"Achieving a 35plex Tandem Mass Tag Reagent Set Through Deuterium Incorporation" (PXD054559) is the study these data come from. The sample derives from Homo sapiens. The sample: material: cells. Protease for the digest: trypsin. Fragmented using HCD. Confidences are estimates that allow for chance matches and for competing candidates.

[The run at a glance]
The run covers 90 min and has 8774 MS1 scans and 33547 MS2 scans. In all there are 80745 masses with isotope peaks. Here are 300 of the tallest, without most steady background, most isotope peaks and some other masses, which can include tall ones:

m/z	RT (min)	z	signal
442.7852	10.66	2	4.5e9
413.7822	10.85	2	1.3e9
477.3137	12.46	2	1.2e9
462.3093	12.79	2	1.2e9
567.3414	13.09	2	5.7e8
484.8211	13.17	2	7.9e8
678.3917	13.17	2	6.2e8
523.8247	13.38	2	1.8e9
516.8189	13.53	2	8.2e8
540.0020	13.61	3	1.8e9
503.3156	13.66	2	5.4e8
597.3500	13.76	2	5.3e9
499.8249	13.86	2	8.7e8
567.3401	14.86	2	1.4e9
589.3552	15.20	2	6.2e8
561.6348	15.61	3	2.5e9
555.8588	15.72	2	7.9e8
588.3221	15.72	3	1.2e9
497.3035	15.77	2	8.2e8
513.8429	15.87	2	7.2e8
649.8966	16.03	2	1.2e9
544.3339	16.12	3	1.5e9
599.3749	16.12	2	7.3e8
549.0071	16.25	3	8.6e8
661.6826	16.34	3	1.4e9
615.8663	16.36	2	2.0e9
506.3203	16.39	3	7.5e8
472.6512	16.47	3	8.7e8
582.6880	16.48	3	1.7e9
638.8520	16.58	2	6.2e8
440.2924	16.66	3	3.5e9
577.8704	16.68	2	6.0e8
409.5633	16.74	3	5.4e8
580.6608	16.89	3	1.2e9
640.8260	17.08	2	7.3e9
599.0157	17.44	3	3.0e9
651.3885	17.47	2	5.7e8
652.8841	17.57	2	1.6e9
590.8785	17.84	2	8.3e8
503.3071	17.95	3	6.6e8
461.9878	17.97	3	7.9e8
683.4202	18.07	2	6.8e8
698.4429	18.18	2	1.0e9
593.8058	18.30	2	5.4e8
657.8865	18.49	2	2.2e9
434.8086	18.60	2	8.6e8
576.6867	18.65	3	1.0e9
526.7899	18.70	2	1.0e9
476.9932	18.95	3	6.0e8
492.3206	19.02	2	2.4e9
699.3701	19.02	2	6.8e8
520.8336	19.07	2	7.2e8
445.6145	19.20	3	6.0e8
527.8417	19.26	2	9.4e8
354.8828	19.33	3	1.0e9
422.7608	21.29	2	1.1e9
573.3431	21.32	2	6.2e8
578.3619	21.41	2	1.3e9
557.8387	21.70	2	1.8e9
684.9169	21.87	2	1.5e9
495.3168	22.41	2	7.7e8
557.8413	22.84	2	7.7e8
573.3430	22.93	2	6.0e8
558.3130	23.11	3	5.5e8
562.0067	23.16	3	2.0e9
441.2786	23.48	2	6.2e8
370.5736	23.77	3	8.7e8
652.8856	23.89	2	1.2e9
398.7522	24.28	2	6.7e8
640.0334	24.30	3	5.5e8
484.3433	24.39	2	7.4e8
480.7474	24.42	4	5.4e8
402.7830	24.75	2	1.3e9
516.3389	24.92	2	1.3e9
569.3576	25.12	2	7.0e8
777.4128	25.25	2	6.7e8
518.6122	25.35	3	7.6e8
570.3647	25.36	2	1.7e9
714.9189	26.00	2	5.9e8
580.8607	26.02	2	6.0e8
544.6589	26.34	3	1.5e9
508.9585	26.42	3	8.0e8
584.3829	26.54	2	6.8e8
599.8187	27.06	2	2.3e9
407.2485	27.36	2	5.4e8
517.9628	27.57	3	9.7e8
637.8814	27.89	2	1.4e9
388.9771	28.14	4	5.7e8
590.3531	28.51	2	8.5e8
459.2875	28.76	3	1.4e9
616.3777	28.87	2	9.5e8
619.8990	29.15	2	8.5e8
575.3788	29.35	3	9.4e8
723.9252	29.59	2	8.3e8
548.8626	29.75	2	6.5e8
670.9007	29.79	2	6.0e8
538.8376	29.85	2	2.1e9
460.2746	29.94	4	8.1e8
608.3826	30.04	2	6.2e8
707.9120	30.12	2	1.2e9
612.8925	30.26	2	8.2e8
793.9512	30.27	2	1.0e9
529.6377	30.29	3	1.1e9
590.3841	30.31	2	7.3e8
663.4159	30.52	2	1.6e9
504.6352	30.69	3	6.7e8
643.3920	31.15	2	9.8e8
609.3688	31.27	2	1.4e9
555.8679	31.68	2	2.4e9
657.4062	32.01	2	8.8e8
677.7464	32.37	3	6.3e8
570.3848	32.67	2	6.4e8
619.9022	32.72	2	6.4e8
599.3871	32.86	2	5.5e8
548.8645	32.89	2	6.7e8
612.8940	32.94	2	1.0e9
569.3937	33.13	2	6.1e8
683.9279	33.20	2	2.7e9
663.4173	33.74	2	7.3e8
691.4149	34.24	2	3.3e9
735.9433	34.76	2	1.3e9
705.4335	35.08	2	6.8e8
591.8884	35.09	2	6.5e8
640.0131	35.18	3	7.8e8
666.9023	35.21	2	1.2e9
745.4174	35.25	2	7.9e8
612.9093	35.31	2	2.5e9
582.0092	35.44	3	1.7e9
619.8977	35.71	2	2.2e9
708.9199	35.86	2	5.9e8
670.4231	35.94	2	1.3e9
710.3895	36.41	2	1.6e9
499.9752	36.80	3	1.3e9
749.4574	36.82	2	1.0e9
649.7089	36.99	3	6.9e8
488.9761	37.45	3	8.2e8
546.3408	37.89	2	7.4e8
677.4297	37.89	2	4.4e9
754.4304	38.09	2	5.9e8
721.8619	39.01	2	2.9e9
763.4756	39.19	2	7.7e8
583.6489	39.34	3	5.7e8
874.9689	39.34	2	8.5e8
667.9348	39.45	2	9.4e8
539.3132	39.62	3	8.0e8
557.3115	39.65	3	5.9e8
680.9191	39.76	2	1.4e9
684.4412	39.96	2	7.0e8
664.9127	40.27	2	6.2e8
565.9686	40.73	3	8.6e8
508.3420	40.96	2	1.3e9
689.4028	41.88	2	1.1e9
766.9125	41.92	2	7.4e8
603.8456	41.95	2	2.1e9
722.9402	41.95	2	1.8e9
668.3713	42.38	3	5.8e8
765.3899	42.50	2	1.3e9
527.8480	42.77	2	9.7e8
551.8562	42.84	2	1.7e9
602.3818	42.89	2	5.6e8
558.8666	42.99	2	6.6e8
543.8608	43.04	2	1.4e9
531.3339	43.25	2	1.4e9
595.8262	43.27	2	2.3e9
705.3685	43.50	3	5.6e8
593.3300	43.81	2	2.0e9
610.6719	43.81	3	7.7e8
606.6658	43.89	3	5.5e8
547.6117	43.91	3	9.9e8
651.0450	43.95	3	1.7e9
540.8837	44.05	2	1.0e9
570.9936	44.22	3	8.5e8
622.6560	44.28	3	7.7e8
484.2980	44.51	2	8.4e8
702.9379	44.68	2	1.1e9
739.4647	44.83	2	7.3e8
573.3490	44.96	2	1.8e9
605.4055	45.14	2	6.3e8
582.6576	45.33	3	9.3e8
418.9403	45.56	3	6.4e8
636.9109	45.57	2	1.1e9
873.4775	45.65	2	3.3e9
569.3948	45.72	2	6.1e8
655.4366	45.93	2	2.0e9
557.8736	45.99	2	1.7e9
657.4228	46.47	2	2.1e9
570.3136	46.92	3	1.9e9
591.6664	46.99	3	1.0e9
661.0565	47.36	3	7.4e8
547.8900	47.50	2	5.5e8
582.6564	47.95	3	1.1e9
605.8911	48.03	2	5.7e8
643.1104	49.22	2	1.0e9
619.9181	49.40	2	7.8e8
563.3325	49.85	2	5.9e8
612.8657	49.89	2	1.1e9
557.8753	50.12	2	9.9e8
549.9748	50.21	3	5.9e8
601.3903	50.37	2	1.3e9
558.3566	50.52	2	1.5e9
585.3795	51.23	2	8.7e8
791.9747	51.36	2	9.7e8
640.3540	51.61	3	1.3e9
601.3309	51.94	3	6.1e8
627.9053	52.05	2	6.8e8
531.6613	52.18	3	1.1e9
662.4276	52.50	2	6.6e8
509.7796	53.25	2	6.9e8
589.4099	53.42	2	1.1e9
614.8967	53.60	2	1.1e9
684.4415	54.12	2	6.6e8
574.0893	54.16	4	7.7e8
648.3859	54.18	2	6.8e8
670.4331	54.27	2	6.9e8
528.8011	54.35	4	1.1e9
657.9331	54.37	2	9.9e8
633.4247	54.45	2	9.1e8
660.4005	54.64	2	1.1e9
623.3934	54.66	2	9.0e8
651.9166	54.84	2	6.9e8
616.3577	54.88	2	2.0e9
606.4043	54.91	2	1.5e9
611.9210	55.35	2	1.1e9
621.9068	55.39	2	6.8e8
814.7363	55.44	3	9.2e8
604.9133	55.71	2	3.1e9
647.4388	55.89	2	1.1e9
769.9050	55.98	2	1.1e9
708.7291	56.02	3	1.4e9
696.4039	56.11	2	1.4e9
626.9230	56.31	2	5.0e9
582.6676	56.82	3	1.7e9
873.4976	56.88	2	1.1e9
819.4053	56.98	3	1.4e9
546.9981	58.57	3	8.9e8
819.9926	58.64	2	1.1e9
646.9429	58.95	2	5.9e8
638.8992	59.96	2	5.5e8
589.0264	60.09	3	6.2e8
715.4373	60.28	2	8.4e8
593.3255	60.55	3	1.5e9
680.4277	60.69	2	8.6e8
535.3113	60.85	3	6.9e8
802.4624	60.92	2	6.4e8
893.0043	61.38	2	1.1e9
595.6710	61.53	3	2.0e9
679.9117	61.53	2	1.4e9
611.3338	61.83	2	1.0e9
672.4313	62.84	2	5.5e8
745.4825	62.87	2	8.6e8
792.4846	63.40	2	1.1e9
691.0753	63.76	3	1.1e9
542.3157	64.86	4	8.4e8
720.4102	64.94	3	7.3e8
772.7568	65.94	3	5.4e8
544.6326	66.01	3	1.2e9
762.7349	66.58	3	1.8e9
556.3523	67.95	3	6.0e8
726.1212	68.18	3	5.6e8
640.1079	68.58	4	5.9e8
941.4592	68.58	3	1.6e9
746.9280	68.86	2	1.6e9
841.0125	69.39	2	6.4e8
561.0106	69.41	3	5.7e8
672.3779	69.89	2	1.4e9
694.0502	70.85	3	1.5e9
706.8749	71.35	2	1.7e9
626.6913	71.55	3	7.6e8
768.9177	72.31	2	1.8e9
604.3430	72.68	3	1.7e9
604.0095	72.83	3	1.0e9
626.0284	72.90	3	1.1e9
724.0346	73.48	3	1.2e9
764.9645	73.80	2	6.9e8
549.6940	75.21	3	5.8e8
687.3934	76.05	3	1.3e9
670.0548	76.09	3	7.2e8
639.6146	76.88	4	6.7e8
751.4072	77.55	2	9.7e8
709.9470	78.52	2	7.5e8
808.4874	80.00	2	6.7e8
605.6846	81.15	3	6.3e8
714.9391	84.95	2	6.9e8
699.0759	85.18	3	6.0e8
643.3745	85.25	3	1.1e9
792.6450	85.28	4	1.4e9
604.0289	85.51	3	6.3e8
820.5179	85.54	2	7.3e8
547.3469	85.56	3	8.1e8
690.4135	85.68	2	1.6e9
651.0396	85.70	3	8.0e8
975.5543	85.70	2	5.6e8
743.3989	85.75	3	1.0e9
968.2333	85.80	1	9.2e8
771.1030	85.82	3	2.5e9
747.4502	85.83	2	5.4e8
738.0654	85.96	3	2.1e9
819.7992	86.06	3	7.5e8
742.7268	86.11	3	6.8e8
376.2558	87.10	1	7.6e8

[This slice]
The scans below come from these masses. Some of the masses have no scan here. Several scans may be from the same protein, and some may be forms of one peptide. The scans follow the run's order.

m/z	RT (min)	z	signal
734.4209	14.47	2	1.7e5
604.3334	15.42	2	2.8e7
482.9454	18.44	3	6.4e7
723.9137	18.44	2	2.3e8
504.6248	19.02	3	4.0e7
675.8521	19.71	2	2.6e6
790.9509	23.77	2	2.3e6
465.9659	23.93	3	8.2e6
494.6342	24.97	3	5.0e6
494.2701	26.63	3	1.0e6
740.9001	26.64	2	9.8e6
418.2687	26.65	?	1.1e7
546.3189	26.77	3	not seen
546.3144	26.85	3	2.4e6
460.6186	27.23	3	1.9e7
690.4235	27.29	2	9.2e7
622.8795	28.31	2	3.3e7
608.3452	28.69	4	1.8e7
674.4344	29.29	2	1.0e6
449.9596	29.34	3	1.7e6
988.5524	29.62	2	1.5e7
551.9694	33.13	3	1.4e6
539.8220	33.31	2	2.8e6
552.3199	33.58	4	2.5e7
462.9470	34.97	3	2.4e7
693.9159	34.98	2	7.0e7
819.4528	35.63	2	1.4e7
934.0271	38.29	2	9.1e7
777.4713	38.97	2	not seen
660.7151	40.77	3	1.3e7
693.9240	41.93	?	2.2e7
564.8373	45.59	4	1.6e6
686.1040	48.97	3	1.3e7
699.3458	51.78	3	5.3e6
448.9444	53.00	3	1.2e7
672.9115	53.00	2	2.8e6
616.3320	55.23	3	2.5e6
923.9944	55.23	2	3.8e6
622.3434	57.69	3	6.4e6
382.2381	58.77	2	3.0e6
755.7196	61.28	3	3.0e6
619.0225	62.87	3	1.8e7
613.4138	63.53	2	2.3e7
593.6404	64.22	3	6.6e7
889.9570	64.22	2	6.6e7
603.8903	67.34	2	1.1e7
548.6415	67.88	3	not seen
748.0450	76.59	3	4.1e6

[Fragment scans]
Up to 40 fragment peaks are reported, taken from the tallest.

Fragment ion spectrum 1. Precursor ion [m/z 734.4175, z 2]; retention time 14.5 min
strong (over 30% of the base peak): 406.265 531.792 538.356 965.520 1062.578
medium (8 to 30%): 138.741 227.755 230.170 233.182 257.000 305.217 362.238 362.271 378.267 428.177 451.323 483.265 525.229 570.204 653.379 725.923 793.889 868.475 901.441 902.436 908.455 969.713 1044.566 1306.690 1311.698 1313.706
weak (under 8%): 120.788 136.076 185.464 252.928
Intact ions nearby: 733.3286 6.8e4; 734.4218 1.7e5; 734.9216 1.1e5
Labelled peaks:
intact tag	305.217
a1	378.267
b1	406.265
internal PSGAD	428.177
y1	451.323
y7 2+	483.265
internal PPSGAD	525.229
y8 2+	531.792
y2	538.356
y3	653.379
y6	868.475
y7	965.520
y8-H2O	1044.566
y8	1062.578
Peptide matches:
- (tmtpro)-TPPSGADSK(tmtpro): firm, 99%

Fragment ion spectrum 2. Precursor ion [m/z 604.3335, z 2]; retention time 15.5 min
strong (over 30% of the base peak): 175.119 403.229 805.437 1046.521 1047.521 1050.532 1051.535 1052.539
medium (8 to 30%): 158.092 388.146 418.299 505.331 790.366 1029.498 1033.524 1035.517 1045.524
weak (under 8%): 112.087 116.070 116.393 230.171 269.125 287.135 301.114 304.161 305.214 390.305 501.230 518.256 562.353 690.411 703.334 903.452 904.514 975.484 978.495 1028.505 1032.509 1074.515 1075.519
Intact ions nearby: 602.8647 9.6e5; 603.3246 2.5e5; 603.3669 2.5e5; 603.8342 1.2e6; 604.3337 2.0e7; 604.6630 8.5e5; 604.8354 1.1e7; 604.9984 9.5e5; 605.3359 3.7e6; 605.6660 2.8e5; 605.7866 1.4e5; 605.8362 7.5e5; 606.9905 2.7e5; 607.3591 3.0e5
Labelled peaks:
R-NH3 immonium	112.087
y1-NH3	158.092
y1	175.119
y2-NH3	287.135
internal GQD	301.114
y2	304.161
intact tag	305.214
internal SGQD	388.146
a1	390.305
y3	403.229
b1	418.299
y4-NH3	501.230
b2	505.331
y4	518.256
b3	562.353
b4	690.411
y6	703.334
y7	790.366
b5	805.437
Peptide matches:
- (tmtpro)-LSGQDVER: firm, 99%

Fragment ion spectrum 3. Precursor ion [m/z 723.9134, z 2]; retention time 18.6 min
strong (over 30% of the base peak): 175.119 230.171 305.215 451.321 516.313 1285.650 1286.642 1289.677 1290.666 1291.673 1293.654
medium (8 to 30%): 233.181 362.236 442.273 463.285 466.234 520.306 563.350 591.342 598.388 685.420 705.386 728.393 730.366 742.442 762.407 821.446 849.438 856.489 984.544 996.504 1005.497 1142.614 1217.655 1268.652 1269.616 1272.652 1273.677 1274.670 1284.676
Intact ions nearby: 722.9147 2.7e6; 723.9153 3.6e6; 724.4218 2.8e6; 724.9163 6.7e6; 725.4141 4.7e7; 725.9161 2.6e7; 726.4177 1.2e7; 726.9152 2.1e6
Labelled peaks:
intact tag	305.215
b1	362.236
y1	451.321
b2	463.285
b3	520.306
a4	563.350
b4	591.342
y2	598.388
y3	685.420
b5	705.386
y4	742.442
b6	762.407
a7	821.446
b7	849.438
y5	856.489
y7	984.544
b8	996.504
Peptide matches:
- (tmtpro)-GTGANGSFK(tmtpro): firm, 99%

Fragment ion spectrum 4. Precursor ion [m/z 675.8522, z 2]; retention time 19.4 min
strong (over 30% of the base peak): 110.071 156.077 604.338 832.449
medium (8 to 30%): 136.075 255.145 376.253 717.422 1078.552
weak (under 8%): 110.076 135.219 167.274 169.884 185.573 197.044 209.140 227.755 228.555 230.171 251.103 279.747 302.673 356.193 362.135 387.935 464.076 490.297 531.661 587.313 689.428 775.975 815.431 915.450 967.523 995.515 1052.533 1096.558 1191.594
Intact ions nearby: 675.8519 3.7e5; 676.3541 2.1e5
Labelled peaks:
H immonium	110.071
Y immonium	136.075
y1	156.077
y2	255.145
y3	356.193
b1	376.253
b2	490.297
b3-NH3	587.313
b3	604.338
a4	689.428
b4	717.422
b5-NH3	815.431
b5	832.449
a6	967.523
b6	995.515
b7-H2O	1078.552
b7	1096.558
Peptide matches:
- (tmtpro)-ANNIDYTVH: firm, 99%

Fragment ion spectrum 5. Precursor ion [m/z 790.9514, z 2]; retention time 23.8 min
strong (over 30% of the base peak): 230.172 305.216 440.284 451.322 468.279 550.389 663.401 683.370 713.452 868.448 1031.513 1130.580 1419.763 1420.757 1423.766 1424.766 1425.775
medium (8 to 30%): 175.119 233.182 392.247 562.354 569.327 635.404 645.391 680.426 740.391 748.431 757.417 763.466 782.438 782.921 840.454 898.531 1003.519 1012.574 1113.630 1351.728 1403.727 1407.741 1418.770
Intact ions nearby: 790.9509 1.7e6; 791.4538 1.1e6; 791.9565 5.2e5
Labelled peaks:
intact tag	305.216
a1	440.284
y1	451.322
b1	468.279
y2	550.389
b2	569.327
b3	683.370
y3	713.452
b4	740.391
parent-NH3 2+	782.438
a5	840.454
b5	868.448
y5	898.531
a6	1003.519
y6	1012.574
b6	1031.513
y7	1113.630
b7	1130.580
Peptide matches:
- (tmtpro)-YTNGQYVK(tmtpro): firm, 99%

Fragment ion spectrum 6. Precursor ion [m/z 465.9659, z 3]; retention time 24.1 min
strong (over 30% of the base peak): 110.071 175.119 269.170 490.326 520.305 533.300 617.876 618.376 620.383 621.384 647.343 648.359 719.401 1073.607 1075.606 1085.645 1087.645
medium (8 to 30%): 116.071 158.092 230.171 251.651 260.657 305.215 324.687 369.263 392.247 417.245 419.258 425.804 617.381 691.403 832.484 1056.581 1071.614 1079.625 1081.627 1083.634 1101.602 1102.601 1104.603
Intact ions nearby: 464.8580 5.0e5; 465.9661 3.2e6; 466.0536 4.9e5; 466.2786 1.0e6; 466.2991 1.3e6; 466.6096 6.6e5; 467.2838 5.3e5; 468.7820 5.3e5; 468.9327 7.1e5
Labelled peaks:
intact tag	305.215
b1	419.258
b2	520.305
b3	648.359
a4	691.403
b4	719.401
b5	832.484
Peptide matches:
- (tmtpro)-NTQAILK(tmtpro): good, 95%

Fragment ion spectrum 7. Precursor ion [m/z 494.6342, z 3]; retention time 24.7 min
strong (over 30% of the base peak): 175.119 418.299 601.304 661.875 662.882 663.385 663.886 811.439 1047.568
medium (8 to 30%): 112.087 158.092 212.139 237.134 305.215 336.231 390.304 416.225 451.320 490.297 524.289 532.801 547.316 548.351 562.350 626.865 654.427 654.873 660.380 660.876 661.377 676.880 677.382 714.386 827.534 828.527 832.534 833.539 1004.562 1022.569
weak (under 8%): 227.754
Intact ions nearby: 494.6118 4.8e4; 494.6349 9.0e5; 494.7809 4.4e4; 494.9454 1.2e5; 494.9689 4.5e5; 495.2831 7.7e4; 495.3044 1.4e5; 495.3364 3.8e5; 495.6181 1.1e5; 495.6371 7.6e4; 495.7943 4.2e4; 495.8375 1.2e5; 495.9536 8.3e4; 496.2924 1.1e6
Labelled peaks:
R-NH3 immonium	112.087
y1-NH3	158.092
y1	175.119
intact tag	305.215
b3 2+	336.231
a1	390.304
y4	416.225
b1	418.299
y10-NH3 2+	524.289
y10 2+	532.801
b8 2+	562.350
y6	601.304
b3-NH3	654.427
y7	714.386
y8	811.439
y10-NH3	1047.568
Peptide matches:
- (tmtpro)-IPRPLGQGPSR: firm, 99%

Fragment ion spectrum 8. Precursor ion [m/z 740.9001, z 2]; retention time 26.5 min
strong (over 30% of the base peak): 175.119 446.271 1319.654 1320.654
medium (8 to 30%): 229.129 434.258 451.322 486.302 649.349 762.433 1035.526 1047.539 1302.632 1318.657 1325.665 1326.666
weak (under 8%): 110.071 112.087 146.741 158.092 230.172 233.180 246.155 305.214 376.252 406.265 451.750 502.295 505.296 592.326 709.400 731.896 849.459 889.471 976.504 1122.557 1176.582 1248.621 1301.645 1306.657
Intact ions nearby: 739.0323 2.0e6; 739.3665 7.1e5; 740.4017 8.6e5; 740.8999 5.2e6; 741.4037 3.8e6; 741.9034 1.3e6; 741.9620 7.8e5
Labelled peaks:
R-NH3 immonium	112.087
y1-NH3	158.092
y1	175.119
y2-NH3	229.129
y2	246.155
intact tag	305.214
a1	406.265
b1	434.258
y4	446.271
b2	505.296
b3	592.326
b4	649.349
parent-H2O 2+	731.896
b5	762.433
b6	849.459
y9	889.471
y10	976.504
b8	1035.526
y11	1047.539
b9	1122.557
Peptide matches:
- (tmtpro)-EASGLSADSLAR: firm, 99%

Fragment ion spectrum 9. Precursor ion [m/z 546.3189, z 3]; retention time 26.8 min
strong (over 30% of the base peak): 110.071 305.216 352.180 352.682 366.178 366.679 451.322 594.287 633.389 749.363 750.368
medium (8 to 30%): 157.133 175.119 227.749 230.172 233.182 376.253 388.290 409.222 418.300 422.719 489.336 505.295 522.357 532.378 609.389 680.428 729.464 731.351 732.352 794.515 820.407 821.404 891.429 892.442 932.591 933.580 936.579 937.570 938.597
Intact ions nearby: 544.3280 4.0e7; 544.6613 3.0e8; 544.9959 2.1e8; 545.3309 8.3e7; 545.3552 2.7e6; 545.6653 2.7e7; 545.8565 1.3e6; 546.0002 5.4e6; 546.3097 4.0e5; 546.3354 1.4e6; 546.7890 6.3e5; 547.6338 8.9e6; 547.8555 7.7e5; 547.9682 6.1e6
Labelled peaks:
H immonium	110.071
intact tag	305.216
b3 2+	366.178
b4 2+	422.719
y1	451.322
y2	522.357
b2	594.287
y3	609.389
y4	680.428
b3	731.351
Peptide matches:
- (tmtpro)-C(cam)EHLLASAK(tmtpro): firm, 99%

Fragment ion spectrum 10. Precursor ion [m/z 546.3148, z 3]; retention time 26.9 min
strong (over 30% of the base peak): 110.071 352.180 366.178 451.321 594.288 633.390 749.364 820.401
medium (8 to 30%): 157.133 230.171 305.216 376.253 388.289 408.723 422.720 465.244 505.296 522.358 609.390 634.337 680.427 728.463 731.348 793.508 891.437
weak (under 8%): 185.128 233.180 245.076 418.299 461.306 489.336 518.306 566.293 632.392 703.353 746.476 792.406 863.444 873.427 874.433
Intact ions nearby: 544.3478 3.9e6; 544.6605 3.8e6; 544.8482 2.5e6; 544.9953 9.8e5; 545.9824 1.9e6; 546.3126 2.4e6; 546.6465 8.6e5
The same precursor as scan 9 and at about the same time. Recurring here: scan 9's b2, b3, b3 2+, b4 2+, y1, y2, y3 and y4.
Labelled peaks:
H immonium	110.071
intact tag	305.216
b3 2+	366.178
b4 2+	422.720
y1	451.321
b1	465.244
y2	522.358
a2	566.293
b2	594.288
y3	609.390
y4	680.427
a3	703.353
b3	731.348
y5	793.508
Peptide matches:
- (tmtpro)-C(cam)EHLLASAK(tmtpro): firm, 99%

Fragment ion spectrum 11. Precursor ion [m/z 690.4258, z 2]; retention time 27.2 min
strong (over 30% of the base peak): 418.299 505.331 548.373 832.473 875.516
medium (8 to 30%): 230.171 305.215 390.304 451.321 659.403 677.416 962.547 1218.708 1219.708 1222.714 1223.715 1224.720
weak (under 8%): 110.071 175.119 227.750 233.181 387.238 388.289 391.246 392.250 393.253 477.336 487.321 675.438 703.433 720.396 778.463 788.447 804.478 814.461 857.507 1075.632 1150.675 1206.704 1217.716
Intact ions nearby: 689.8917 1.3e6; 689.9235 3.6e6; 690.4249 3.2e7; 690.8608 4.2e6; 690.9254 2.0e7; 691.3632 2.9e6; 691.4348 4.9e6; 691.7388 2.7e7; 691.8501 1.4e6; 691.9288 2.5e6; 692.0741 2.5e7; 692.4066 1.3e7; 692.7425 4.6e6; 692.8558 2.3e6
Labelled peaks:
intact tag	305.215
a1	390.304
b1	418.299
y1	451.321
a2	477.336
b2-H2O	487.321
b2	505.331
y2	548.373
y3-H2O	659.403
a4	675.438
y3	677.416
b4	703.433
y4	778.463
a5	804.478
b5-H2O	814.461
b5	832.473
y5-H2O	857.507
y5	875.516
y6	962.547
Peptide matches:
- (tmtpro)-LSPTEPK(tmtpro): firm, 99%

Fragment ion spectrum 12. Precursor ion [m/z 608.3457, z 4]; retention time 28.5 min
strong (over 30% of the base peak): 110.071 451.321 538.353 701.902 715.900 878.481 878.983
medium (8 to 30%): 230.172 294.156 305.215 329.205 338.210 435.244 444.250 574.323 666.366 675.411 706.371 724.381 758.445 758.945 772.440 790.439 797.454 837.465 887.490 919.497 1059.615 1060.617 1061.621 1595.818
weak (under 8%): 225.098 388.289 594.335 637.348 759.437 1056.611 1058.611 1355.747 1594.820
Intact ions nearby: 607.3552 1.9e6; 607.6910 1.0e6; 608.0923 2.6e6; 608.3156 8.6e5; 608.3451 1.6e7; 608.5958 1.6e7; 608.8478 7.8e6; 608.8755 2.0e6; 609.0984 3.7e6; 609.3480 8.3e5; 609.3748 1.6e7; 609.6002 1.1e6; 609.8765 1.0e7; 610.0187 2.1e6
Labelled peaks:
H immonium	110.071
internal HS	225.098
intact tag	305.215
y3-H2O 2+	329.205
y3 2+	338.210
y5-H2O 2+	435.244
y5 2+	444.250
y1	451.321
y2	538.353
b9 2+	574.323
internal PGRPSV	594.335
b4	637.348
b11 2+	666.366
y3	675.411
b5-H2O	706.371
b12 2+	715.900
b5	724.381
b13 2+	772.440
y4	790.439
y12 2+	797.454
b6	837.465
b15 2+	878.481
b15 2+ isotope	878.983
y5	887.490
Peptide matches:
- (tmtpro)-TGSSSLPGRPSVIPDHSK(tmtpro): firm, 99%

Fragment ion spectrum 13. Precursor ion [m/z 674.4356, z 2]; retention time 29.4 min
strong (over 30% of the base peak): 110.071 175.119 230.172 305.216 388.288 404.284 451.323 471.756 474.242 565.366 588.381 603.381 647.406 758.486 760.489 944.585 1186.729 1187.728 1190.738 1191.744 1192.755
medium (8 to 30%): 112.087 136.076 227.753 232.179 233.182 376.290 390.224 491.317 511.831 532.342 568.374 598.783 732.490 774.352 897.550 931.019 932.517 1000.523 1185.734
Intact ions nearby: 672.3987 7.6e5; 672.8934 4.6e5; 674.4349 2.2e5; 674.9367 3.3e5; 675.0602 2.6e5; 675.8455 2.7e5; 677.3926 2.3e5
Labelled peaks:
H immonium	110.071
intact tag	305.216
a1	376.290
b1	404.284
y1	451.323
b2	491.317
y2	588.381
b4	647.406
y4	758.486
b5	760.489
b6	897.550
y6	944.585
Peptide matches:
- (tmtpro)-VSVGIHK(tmtpro): firm, 99%

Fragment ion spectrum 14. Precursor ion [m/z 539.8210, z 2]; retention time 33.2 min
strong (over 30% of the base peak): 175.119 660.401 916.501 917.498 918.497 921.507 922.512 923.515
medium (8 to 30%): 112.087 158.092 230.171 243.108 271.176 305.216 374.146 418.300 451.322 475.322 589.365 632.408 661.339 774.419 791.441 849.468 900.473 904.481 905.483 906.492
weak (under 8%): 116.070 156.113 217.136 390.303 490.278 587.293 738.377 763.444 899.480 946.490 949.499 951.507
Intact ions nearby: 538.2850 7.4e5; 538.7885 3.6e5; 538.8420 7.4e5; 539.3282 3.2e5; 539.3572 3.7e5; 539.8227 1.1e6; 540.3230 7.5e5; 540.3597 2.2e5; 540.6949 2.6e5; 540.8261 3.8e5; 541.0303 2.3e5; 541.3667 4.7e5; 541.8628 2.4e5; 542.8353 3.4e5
Labelled peaks:
R-NH3 immonium	112.087
y1-NH3	158.092
y1	175.119
internal GNA	243.108
y2-NH3	271.176
intact tag	305.216
a1	390.303
b1	418.300
b2	475.322
y4	490.278
y5-NH3	587.293
b3	589.365
a4	632.408
b4	660.401
y6	661.339
a5	763.444
b5-NH3	774.419
b5	791.441
Peptide matches:
- (tmtpro)-LGNAMLR: firm, 99%

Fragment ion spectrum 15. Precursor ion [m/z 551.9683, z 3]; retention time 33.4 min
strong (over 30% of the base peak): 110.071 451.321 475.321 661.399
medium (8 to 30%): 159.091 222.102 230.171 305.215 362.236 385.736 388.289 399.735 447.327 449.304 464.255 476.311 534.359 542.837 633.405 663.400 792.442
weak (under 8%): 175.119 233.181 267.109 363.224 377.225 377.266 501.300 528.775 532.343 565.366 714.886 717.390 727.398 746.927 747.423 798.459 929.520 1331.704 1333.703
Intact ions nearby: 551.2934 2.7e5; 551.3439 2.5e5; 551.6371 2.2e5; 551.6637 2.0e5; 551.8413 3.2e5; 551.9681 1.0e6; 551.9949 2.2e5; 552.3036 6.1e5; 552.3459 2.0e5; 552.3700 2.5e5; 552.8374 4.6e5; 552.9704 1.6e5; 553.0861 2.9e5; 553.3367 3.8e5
Labelled peaks:
H immonium	110.071
W immonium	159.091
internal HE	267.109
intact tag	305.215
b1	362.236
b4 2+	399.735
a2	447.327
y1	451.321
b5 2+	464.255
b2	475.321
b6 2+	528.775
y2-CH4SO	534.359
a3	633.405
b3	661.399
y3-CH4SO	663.400
y3	727.398
y4-CH4SO	792.442
b4	798.459
Peptide matches:
- (tmtpro)-GLWHEEM(ox)K(tmtpro): firm, 99%

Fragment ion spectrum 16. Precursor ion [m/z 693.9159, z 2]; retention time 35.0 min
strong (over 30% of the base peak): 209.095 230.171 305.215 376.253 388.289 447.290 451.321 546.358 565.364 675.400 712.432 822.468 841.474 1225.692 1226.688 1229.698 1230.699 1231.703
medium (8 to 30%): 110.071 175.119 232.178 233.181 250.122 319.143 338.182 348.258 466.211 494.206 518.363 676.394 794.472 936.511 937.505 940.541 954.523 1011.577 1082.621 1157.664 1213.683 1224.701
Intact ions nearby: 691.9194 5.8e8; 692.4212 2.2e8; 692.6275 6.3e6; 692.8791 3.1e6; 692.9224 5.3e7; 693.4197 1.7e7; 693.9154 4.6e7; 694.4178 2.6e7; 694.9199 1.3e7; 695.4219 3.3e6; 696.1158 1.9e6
Labelled peaks:
intact tag	305.215
a1	348.258
b1	376.253
b2	447.290
y1	451.321
a3	518.363
b3	546.358
y2	565.364
b4	675.400
y3	712.432
a5	794.472
b5	822.468
y4	841.474
b6	936.511
y5	940.541
y6	1011.577
Peptide matches:
- (tmtpro)-AAVEFNK(tmtpro): firm, 99%

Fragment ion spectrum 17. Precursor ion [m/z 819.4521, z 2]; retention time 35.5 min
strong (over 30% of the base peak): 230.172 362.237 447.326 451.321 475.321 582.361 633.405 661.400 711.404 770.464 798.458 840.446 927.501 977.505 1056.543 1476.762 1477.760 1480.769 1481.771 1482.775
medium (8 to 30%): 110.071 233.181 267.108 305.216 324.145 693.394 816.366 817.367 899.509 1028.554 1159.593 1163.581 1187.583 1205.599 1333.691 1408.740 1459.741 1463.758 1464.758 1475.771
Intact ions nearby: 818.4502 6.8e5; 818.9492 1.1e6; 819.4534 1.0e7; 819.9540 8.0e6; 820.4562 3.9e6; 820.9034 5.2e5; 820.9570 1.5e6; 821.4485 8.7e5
Against scan 15, the neutral mass is about 15.99 Da lighter. Shared peaks include that scan's b1, b2, b3, b4 and y1. Moved by the same mass: scan 15's y3 to 711.404.
Labelled peaks:
H immonium	110.071
internal HE	267.108
intact tag	305.216
internal WH	324.145
b1	362.237
a2	447.326
y1	451.321
b2	475.321
y2	582.361
a3	633.405
b3	661.400
y3-H2O	693.394
y3	711.404
a4	770.464
b4	798.458
y4	840.446
a5	899.509
b5	927.501
y5	977.505
a6	1028.554
b6	1056.543
a7	1159.593
y6	1163.581
b7	1187.583
Peptide matches:
- (tmtpro)-GLWHEEMK(tmtpro): firm, 99%

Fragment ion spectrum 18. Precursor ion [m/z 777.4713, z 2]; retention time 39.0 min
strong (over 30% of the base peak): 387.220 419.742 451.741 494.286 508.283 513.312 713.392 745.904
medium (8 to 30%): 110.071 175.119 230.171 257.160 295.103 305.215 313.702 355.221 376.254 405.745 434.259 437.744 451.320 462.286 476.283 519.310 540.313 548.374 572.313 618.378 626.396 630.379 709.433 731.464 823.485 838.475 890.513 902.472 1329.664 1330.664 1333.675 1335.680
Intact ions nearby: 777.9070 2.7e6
Labelled peaks:
intact tag	305.215
y1	451.320
b2	519.310
y2	548.374
b3	618.378
b4	731.464
y5	823.485
Peptide matches:
- (tmtpro)-DVVLSTSPK(tmtpro): good, 90%

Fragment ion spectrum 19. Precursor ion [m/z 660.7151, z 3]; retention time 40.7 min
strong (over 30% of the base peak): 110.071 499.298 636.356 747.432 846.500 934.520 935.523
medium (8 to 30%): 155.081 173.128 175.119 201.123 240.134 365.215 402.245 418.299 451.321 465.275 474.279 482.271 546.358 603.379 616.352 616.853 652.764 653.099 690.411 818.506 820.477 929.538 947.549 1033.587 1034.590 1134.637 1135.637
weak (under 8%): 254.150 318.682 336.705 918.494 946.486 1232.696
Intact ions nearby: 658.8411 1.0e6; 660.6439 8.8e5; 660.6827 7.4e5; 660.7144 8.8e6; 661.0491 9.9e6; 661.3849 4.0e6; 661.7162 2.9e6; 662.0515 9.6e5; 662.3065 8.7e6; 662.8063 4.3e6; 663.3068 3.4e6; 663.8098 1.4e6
Labelled peaks:
H immonium	110.071
internal PG	155.081
internal VT-CO	173.128
y1	175.119
internal VT	201.123
internal PGV	254.150
y6 2+	318.682
y4	402.245
b1	418.299
y5-NH3	482.271
y5	499.298
b2	546.358
b3	603.379
y6	636.356
b4	690.411
b5	747.432
a6	818.506
y8	820.477
b6	846.500
b7-H2O	929.538
y9	934.520
y9 isotope	935.523
b7	947.549
y10	1033.587
y10 isotope	1034.590
y11	1134.637
Peptide matches:
- (tmtpro)-LQGSGVTVNALHPGVAR: firm, 99%

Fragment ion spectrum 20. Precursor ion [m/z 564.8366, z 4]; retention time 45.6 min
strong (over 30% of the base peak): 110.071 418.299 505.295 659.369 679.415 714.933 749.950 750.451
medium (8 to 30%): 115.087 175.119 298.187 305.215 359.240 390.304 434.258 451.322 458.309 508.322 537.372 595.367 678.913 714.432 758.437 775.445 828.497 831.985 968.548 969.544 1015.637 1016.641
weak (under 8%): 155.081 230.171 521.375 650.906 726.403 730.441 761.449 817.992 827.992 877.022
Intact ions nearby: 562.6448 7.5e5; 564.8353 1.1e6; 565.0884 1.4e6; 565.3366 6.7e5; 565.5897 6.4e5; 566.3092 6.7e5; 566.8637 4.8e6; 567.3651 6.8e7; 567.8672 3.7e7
Labelled peaks:
H immonium	110.071
internal PG	155.081
y1	175.119
y5 2+	298.187
intact tag	305.215
y3	359.240
b1	434.258
y4	458.309
b2	505.295
y9 2+	508.322
y5	595.367
b4	659.369
y13 2+	678.913
y13 2+ isotope	679.415
y14 2+	714.432
a5	730.441
y15 2+	749.950
b5	758.437
y17 2+	827.992
y9	1015.637
y9 isotope	1016.641
Peptide matches:
- (tmtpro)-EAPGVAAGGARPPLLHVAIR: firm, 99%

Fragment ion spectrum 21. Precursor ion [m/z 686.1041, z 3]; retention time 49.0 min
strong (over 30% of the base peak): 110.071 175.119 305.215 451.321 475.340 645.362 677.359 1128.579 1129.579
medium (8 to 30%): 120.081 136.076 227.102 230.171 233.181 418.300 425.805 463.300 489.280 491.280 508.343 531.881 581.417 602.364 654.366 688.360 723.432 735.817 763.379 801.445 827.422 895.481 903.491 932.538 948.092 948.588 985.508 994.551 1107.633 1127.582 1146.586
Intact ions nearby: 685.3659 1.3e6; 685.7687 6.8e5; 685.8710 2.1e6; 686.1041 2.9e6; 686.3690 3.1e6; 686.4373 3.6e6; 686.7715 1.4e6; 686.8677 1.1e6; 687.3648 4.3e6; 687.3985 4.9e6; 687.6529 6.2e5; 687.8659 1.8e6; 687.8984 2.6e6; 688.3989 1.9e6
Labelled peaks:
intact tag	305.215
b2 2+	425.805
y1	451.321
b3 2+	475.340
y6	1107.633
Peptide matches:
- (tmtpro)-K(tmtpro)IVEEERLK(tmtpro): good, 90%

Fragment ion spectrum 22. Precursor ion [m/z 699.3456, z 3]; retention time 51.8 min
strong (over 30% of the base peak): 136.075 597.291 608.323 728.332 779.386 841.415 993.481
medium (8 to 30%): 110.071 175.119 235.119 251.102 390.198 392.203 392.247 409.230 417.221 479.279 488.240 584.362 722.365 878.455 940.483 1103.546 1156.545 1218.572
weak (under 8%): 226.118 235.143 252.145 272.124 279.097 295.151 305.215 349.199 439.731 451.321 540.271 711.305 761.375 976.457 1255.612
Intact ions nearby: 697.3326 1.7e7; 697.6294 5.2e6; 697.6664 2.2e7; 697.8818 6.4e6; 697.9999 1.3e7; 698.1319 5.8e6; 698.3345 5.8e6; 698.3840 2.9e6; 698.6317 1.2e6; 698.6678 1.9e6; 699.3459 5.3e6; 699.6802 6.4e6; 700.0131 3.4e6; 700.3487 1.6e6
Labelled peaks:
H immonium	110.071
Y immonium	136.075
y1	175.119
internal PH	235.119
internal DY-CO	251.102
internal GVD	272.124
internal DY	279.097
y2-NH3	295.151
intact tag	305.215
y3-NH3	392.203
b1	392.247
y3	409.230
b2	479.279
y4	540.271
y5	597.291
b3	608.323
y6-NH3	711.305
b4	722.365
y6	728.332
b5-H2O	761.375
b5	779.386
y7	841.415
b6	878.455
y8	940.483
b7-NH3	976.457
b7	993.481
y9	1103.546
b8	1156.545
y10	1218.572
b9	1255.612
Peptide matches:
- (tmtpro)-SSENGVDYVIMGMPHR: firm, 99%

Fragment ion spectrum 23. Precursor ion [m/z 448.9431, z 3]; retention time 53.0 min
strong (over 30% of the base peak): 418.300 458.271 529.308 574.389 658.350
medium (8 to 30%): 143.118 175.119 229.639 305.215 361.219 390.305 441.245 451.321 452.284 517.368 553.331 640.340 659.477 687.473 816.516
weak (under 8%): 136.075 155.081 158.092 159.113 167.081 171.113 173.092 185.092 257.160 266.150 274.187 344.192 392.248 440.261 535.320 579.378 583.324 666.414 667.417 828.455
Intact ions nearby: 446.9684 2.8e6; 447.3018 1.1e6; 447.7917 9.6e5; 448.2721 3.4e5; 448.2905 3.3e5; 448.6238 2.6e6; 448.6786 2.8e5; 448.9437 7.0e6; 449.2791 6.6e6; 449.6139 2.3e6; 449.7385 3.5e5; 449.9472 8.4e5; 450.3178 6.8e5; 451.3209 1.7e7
Labelled peaks:
internal GL-CO	143.118
y1-NH3	158.092
internal PS-H2O	167.081
internal GL	171.113
y1	175.119
internal PS	185.092
y4 2+	229.639
y2-NH3	257.160
y2	274.187
intact tag	305.215
y3-NH3	344.192
y3	361.219
a1	390.305
b1	418.300
y4-H2O	440.261
y4-NH3	441.245
y4	458.271
b2	517.368
y5	529.308
b3	574.389
y6-H2O	640.340
y6	658.350
a4	659.477
b4	687.473
b5	816.516
y8	828.455
Peptide matches:
- (tmtpro)-LVGLEAPSVR: firm, 99%

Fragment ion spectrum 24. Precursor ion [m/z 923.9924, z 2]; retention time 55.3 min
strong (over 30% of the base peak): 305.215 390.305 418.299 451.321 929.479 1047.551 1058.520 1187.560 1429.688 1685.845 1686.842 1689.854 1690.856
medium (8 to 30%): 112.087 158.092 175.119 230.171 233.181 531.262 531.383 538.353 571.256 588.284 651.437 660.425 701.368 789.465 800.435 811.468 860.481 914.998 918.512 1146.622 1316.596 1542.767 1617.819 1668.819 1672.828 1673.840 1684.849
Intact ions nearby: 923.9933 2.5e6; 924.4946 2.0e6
Labelled peaks:
R-NH3 immonium	112.087
y1-NH3	158.092
y1	175.119
intact tag	305.215
a1	390.305
b1	418.299
y6	531.262
b2	531.383
y7-NH3	571.256
y7	588.284
b3	660.425
y8	701.368
b4	789.465
y9	800.435
b5	918.512
y10	929.479
b6	1047.551
y11	1058.520
b7	1146.622
y12	1187.560
y13	1316.596
y14	1429.688
Peptide matches:
- (tmtpro)-ILEEEEVLGGGGQGR: firm, 99%

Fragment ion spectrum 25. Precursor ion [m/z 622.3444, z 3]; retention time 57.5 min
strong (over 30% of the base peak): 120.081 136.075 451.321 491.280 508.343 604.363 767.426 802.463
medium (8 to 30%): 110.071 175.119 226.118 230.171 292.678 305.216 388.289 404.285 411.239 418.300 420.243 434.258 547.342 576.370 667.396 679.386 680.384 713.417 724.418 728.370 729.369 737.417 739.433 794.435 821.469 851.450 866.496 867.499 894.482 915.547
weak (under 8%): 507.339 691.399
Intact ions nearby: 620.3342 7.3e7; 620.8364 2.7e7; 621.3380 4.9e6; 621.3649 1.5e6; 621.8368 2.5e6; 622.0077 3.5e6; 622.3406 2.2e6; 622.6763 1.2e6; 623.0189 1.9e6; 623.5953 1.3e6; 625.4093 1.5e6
Labelled peaks:
F immonium	120.081
Y immonium	136.075
intact tag	305.216
b1	420.243
y1	451.321
b2	491.280
y2	508.343
a3	576.370
b3	604.363
y4	737.417
a4	739.433
b4	767.426
y5	794.435
y6	851.450
b5	866.496
b5 isotope	867.499
Peptide matches:
- (tmtpro)-DAIYVFGGDNGK(tmtpro) selected as M+1: firm, 99%

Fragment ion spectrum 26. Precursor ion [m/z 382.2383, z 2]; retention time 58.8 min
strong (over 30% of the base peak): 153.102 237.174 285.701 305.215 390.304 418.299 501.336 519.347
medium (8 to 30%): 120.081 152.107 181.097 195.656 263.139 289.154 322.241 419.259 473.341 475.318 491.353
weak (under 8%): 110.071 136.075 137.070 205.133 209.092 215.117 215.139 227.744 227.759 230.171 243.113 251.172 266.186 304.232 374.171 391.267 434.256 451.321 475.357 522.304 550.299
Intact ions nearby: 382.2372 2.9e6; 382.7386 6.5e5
Labelled peaks: nothing assigned
Peptide matches: no peptide assigned

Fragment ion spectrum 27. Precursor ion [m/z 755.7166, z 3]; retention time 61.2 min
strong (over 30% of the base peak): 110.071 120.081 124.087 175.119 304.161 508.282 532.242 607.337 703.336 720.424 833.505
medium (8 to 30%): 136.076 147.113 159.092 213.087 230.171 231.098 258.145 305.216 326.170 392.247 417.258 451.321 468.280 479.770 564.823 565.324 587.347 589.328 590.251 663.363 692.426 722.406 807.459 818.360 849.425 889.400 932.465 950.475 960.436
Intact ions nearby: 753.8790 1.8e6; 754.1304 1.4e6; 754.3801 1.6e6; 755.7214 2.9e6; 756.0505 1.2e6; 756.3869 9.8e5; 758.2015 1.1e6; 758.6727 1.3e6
Labelled peaks:
y1	175.119
internal ET-H2O	213.087
internal ET	231.098
y2	304.161
intact tag	305.216
b3-H2O	589.328
y5	590.251
b3	607.337
a4	692.426
y6	703.336
b4	720.424
y7	818.360
b5	833.505
y8	889.400
y9	960.436
Peptide matches:
- (tmtpro)-TNSIILETEAADLGNDER: good, 90%

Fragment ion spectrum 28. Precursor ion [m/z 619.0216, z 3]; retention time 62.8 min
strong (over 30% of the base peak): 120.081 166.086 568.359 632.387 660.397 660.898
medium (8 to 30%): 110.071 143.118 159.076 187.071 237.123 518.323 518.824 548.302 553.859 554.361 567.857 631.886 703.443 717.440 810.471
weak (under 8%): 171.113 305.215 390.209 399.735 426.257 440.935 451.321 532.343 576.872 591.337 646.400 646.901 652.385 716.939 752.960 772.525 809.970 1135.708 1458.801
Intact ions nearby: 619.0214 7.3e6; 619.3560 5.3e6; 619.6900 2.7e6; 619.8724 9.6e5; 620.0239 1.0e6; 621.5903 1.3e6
Labelled peaks:
H immonium	110.071
F immonium	120.081
y1	166.086
y2	237.123
intact tag	305.215
b7 2+	518.323
b7 2+ isotope	518.824
b8 2+	567.857
b8 2+ isotope	568.359
b9 2+	631.886
b10 2+	660.397
b11 2+	716.939
b13 2+	809.970
Peptide matches:
- (tmtpro)-HRPIGIGVQGLADAF: firm, 99%

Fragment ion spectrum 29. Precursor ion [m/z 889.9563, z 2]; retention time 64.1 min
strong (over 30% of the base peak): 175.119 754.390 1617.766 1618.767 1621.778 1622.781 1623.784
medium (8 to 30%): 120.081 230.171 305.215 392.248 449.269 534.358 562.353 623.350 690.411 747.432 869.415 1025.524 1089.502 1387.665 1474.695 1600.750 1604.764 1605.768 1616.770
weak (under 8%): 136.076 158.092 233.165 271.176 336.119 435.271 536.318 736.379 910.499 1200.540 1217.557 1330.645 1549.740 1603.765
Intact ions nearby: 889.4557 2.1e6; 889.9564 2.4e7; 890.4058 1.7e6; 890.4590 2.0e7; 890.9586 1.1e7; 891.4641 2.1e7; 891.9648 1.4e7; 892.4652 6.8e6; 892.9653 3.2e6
Labelled peaks:
F immonium	120.081
Y immonium	136.076
y1-NH3	158.092
y1	175.119
y2-NH3	271.176
intact tag	305.215
internal GYD	336.119
b1	392.248
y3	435.271
b2	449.269
a3	534.358
y4	536.318
b3	562.353
y5	623.350
b4	690.411
y6-H2O	736.379
b5	747.432
y6	754.390
y7	869.415
b6	910.499
b7	1025.524
y9	1089.502
y10-NH3	1200.540
y10	1217.557
y11	1330.645
y12	1387.665
b11-NH3	1474.695
Peptide matches:
- (tmtpro)-SGLQGYDMSTFIR: firm, 99%

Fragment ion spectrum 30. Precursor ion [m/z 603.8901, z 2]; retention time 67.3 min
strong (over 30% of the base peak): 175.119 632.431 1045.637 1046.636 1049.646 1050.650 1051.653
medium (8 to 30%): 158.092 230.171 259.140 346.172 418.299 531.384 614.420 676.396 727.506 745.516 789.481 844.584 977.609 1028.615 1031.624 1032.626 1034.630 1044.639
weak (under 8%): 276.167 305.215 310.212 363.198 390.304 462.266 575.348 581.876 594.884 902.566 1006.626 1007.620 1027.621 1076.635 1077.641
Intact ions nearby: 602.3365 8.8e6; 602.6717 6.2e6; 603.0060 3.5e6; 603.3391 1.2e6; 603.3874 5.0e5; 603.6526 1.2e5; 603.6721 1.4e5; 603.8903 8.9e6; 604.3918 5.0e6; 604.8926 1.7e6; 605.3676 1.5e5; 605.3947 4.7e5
Labelled peaks:
y1-NH3	158.092
y1	175.119
y2-NH3	259.140
y2	276.167
intact tag	305.215
y3-NH3	346.172
y3	363.198
a1	390.304
b1	418.299
y4	462.266
b2	531.384
y5	575.348
parent-H2O 2+	594.884
b3-H2O	614.420
b3	632.431
y6	676.396
b4-H2O	727.506
b4	745.516
y7	789.481
b5	844.584
Peptide matches:
- (tmtpro)-LLTLVSTR: firm, 99%

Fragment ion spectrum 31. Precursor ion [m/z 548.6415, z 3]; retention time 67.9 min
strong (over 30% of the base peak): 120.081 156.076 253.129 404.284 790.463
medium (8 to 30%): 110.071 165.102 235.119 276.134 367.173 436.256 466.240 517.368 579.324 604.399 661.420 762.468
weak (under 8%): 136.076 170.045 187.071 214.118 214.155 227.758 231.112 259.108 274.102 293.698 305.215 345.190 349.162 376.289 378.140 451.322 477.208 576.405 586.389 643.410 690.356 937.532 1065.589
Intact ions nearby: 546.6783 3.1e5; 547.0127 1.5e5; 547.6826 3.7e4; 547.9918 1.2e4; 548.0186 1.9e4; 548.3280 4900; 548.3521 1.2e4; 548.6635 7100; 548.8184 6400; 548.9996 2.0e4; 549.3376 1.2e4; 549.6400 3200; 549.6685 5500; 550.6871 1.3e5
Labelled peaks:
H immonium	110.071
F immonium	120.081
y1	156.076
internal GE	187.071
internal VN	214.118
y2-H2O	235.119
y2	253.129
internal SGE	274.102
internal FQ	276.134
intact tag	305.215
y3-H2O	349.162
y3	367.173
a1	376.289
b1	404.284
y4	466.240
b2	517.368
a3	576.405
y5	579.324
b3-H2O	586.389
b3	604.399
b4-H2O	643.410
b4	661.420
y6-NH3	690.356
a5	762.468
b5	790.463
b6	937.532
b7	1065.589
Peptide matches:
- (tmtpro)-VLSGEFQIVNPH: firm, 99%

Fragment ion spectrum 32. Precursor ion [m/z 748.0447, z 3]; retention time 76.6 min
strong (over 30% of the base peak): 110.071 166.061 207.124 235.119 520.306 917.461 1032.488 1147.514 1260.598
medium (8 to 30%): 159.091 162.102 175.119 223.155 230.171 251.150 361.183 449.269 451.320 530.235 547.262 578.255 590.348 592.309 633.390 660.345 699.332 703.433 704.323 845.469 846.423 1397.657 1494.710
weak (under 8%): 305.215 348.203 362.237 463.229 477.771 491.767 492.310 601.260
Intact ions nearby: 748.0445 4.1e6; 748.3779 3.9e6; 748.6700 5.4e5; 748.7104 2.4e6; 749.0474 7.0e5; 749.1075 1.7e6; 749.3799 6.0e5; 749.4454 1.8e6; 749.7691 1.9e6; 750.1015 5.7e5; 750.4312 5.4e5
Labelled peaks:
H immonium	110.071
W immonium	159.091
y1	175.119
internal PH-CO	207.124
internal HL-CO	223.155
internal PH	235.119
internal HL	251.150
intact tag	305.215
internal PHL	348.203
y3	361.183
b1	362.237
b2	449.269
internal IDPH	463.229
b7 2+	491.767
a3	492.310
b3	520.306
y4-NH3	530.235
y4	547.262
internal PHLDD	578.255
b4	633.390
y5	660.345
y11 2+	699.332
b6	845.469
y6	846.423
y7	917.461
y8	1032.488
y9	1147.514
y10	1260.598
y11	1397.657
y12	1494.710
Peptide matches:
- (tmtpro)-GSAIDPHLDDAWLWGER: firm, 99%

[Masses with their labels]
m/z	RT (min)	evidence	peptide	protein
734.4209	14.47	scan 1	(tmtpro)-TPPSGADSK(tmtpro)	USP36
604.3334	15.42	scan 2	(tmtpro)-LSGQDVER	OGDH (or a close relative)
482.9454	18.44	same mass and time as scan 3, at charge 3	(tmtpro)-GTGANGSFK(tmtpro)	H1-10
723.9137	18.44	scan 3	(tmtpro)-GTGANGSFK(tmtpro)	H1-10
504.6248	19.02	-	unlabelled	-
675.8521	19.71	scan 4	(tmtpro)-ANNIDYTVH	TPP2
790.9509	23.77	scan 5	(tmtpro)-YTNGQYVK(tmtpro)	FKBP15
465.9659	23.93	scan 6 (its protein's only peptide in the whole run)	(tmtpro)-NTQAILK(tmtpro)	MYH1 (rests on one peptide)
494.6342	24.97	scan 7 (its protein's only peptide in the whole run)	(tmtpro)-IPRPLGQGPSR	SESN1 (rests on one peptide)
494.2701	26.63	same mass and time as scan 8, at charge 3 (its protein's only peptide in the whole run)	(tmtpro)-EASGLSADSLAR	ESRP2 (rests on one peptide)
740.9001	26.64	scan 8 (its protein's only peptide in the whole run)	(tmtpro)-EASGLSADSLAR	ESRP2 (rests on one peptide)
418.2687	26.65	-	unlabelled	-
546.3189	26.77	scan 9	(tmtpro)-C(cam)EHLLASAK(tmtpro)	FKBP15
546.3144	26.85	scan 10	(tmtpro)-C(cam)EHLLASAK(tmtpro)	FKBP15
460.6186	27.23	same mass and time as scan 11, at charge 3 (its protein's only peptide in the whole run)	(tmtpro)-LSPTEPK(tmtpro)	SCAMP3 (rests on one peptide)
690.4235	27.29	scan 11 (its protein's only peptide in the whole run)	(tmtpro)-LSPTEPK(tmtpro)	SCAMP3 (rests on one peptide)
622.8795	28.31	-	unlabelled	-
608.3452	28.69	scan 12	(tmtpro)-TGSSSLPGRPSVIPDHSK(tmtpro)	USP36
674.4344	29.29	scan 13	(tmtpro)-VSVGIHK(tmtpro)	RRM1
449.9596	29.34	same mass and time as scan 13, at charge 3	(tmtpro)-VSVGIHK(tmtpro)	RRM1
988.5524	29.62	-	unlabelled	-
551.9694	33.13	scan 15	(tmtpro)-GLWHEEM(ox)K(tmtpro)	RRM1
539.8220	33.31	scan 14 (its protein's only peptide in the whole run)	(tmtpro)-LGNAMLR	ARFGEF3 (rests on one peptide)
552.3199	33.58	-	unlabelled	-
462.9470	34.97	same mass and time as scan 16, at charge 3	(tmtpro)-AAVEFNK(tmtpro)	FKBP15
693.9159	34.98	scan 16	(tmtpro)-AAVEFNK(tmtpro)	FKBP15
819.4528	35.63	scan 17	(tmtpro)-GLWHEEMK(tmtpro)	RRM1
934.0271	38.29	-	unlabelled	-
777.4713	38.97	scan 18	(tmtpro)-DVVLSTSPK(tmtpro)	USP36
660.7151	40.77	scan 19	(tmtpro)-LQGSGVTVNALHPGVAR	RDH13
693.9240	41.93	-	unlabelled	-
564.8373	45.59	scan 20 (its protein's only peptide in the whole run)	(tmtpro)-EAPGVAAGGARPPLLHVAIR	LZTR1 (rests on one peptide)
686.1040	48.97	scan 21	(tmtpro)-K(tmtpro)IVEEERLK(tmtpro)	BAZ1A
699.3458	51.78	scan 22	(tmtpro)-SSENGVDYVIMGMPHR	OGDH
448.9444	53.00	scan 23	(tmtpro)-LVGLEAPSVR	RDH13
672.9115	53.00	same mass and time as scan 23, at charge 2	(tmtpro)-LVGLEAPSVR	RDH13
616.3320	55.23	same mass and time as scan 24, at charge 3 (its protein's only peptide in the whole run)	(tmtpro)-ILEEEEVLGGGGQGR	PIK3C2B (rests on one peptide)
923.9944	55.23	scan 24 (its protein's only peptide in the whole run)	(tmtpro)-ILEEEEVLGGGGQGR	PIK3C2B (rests on one peptide)
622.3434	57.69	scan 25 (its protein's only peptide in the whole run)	(tmtpro)-DAIYVFGGDNGK(tmtpro) selected as M+1	LZTR1 (rests on one peptide)
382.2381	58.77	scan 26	unlabelled	-
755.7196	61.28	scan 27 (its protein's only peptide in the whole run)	(tmtpro)-TNSIILETEAADLGNDER	TRAK1 (rests on one peptide)
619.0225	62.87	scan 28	(tmtpro)-HRPIGIGVQGLADAF	RRM1
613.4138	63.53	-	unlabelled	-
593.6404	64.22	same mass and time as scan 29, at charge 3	(tmtpro)-SGLQGYDMSTFIR	PICALM
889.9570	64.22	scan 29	(tmtpro)-SGLQGYDMSTFIR	PICALM
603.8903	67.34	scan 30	(tmtpro)-LLTLVSTR	BAZ1A
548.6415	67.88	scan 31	(tmtpro)-VLSGEFQIVNPH	RRM1
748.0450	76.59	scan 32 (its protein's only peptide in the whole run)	(tmtpro)-GSAIDPHLDDAWLWGER	ALKBH4 (rests on one peptide)

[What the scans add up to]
- Scans 1, 12 and 18: 3 peptides of Ubiquitin carboxyl-terminal hydrolase 36 (USP36, Q9P275). These scans cover residues 437-454, 576-584 and 653-661 of its 1123 residues.
- Scans 2 and 22: 2 peptides of 2-oxoglutarate dehydrogenase complex component E1 (OGDH, Q02218). These scans cover residues 297-312 and 673-680 of its 1023 residues. 1 of the peptides could also come from a close relative.
- Scans 5, 9, 10 and 16: 3 peptides of FK506-binding protein 15 (FKBP15, Q5T1M5). These scans cover residues 85-92, 159-165 and 809-817 of its 1219 residues.
- Scans 13, 15, 17, 28 and 31: 4 peptides of Ribonucleoside-diphosphate reductase large subunit (RRM1, P23921). These scans cover residues 174-180, 498-512, 629-640 and 649-656 of its 792 residues.
- Scans 19 and 23: 2 peptides of Retinol dehydrogenase 13 (RDH13, Q8NBN7). These scans cover residues 218-234 and 316-325 of its 331 residues.
- Scans 20 and 25: 2 peptides of Leucine-zipper-like transcriptional regulator 1 (LZTR1, Q8N653). These scans cover residues 78-89 and 495-514 of its 840 residues.
- Scans 21 and 30: 2 peptides of Bromodomain adjacent to zinc finger domain protein 1A (BAZ1A, Q9NRL2). These scans cover residues 354-362 and 624-631 of its 1556 residues.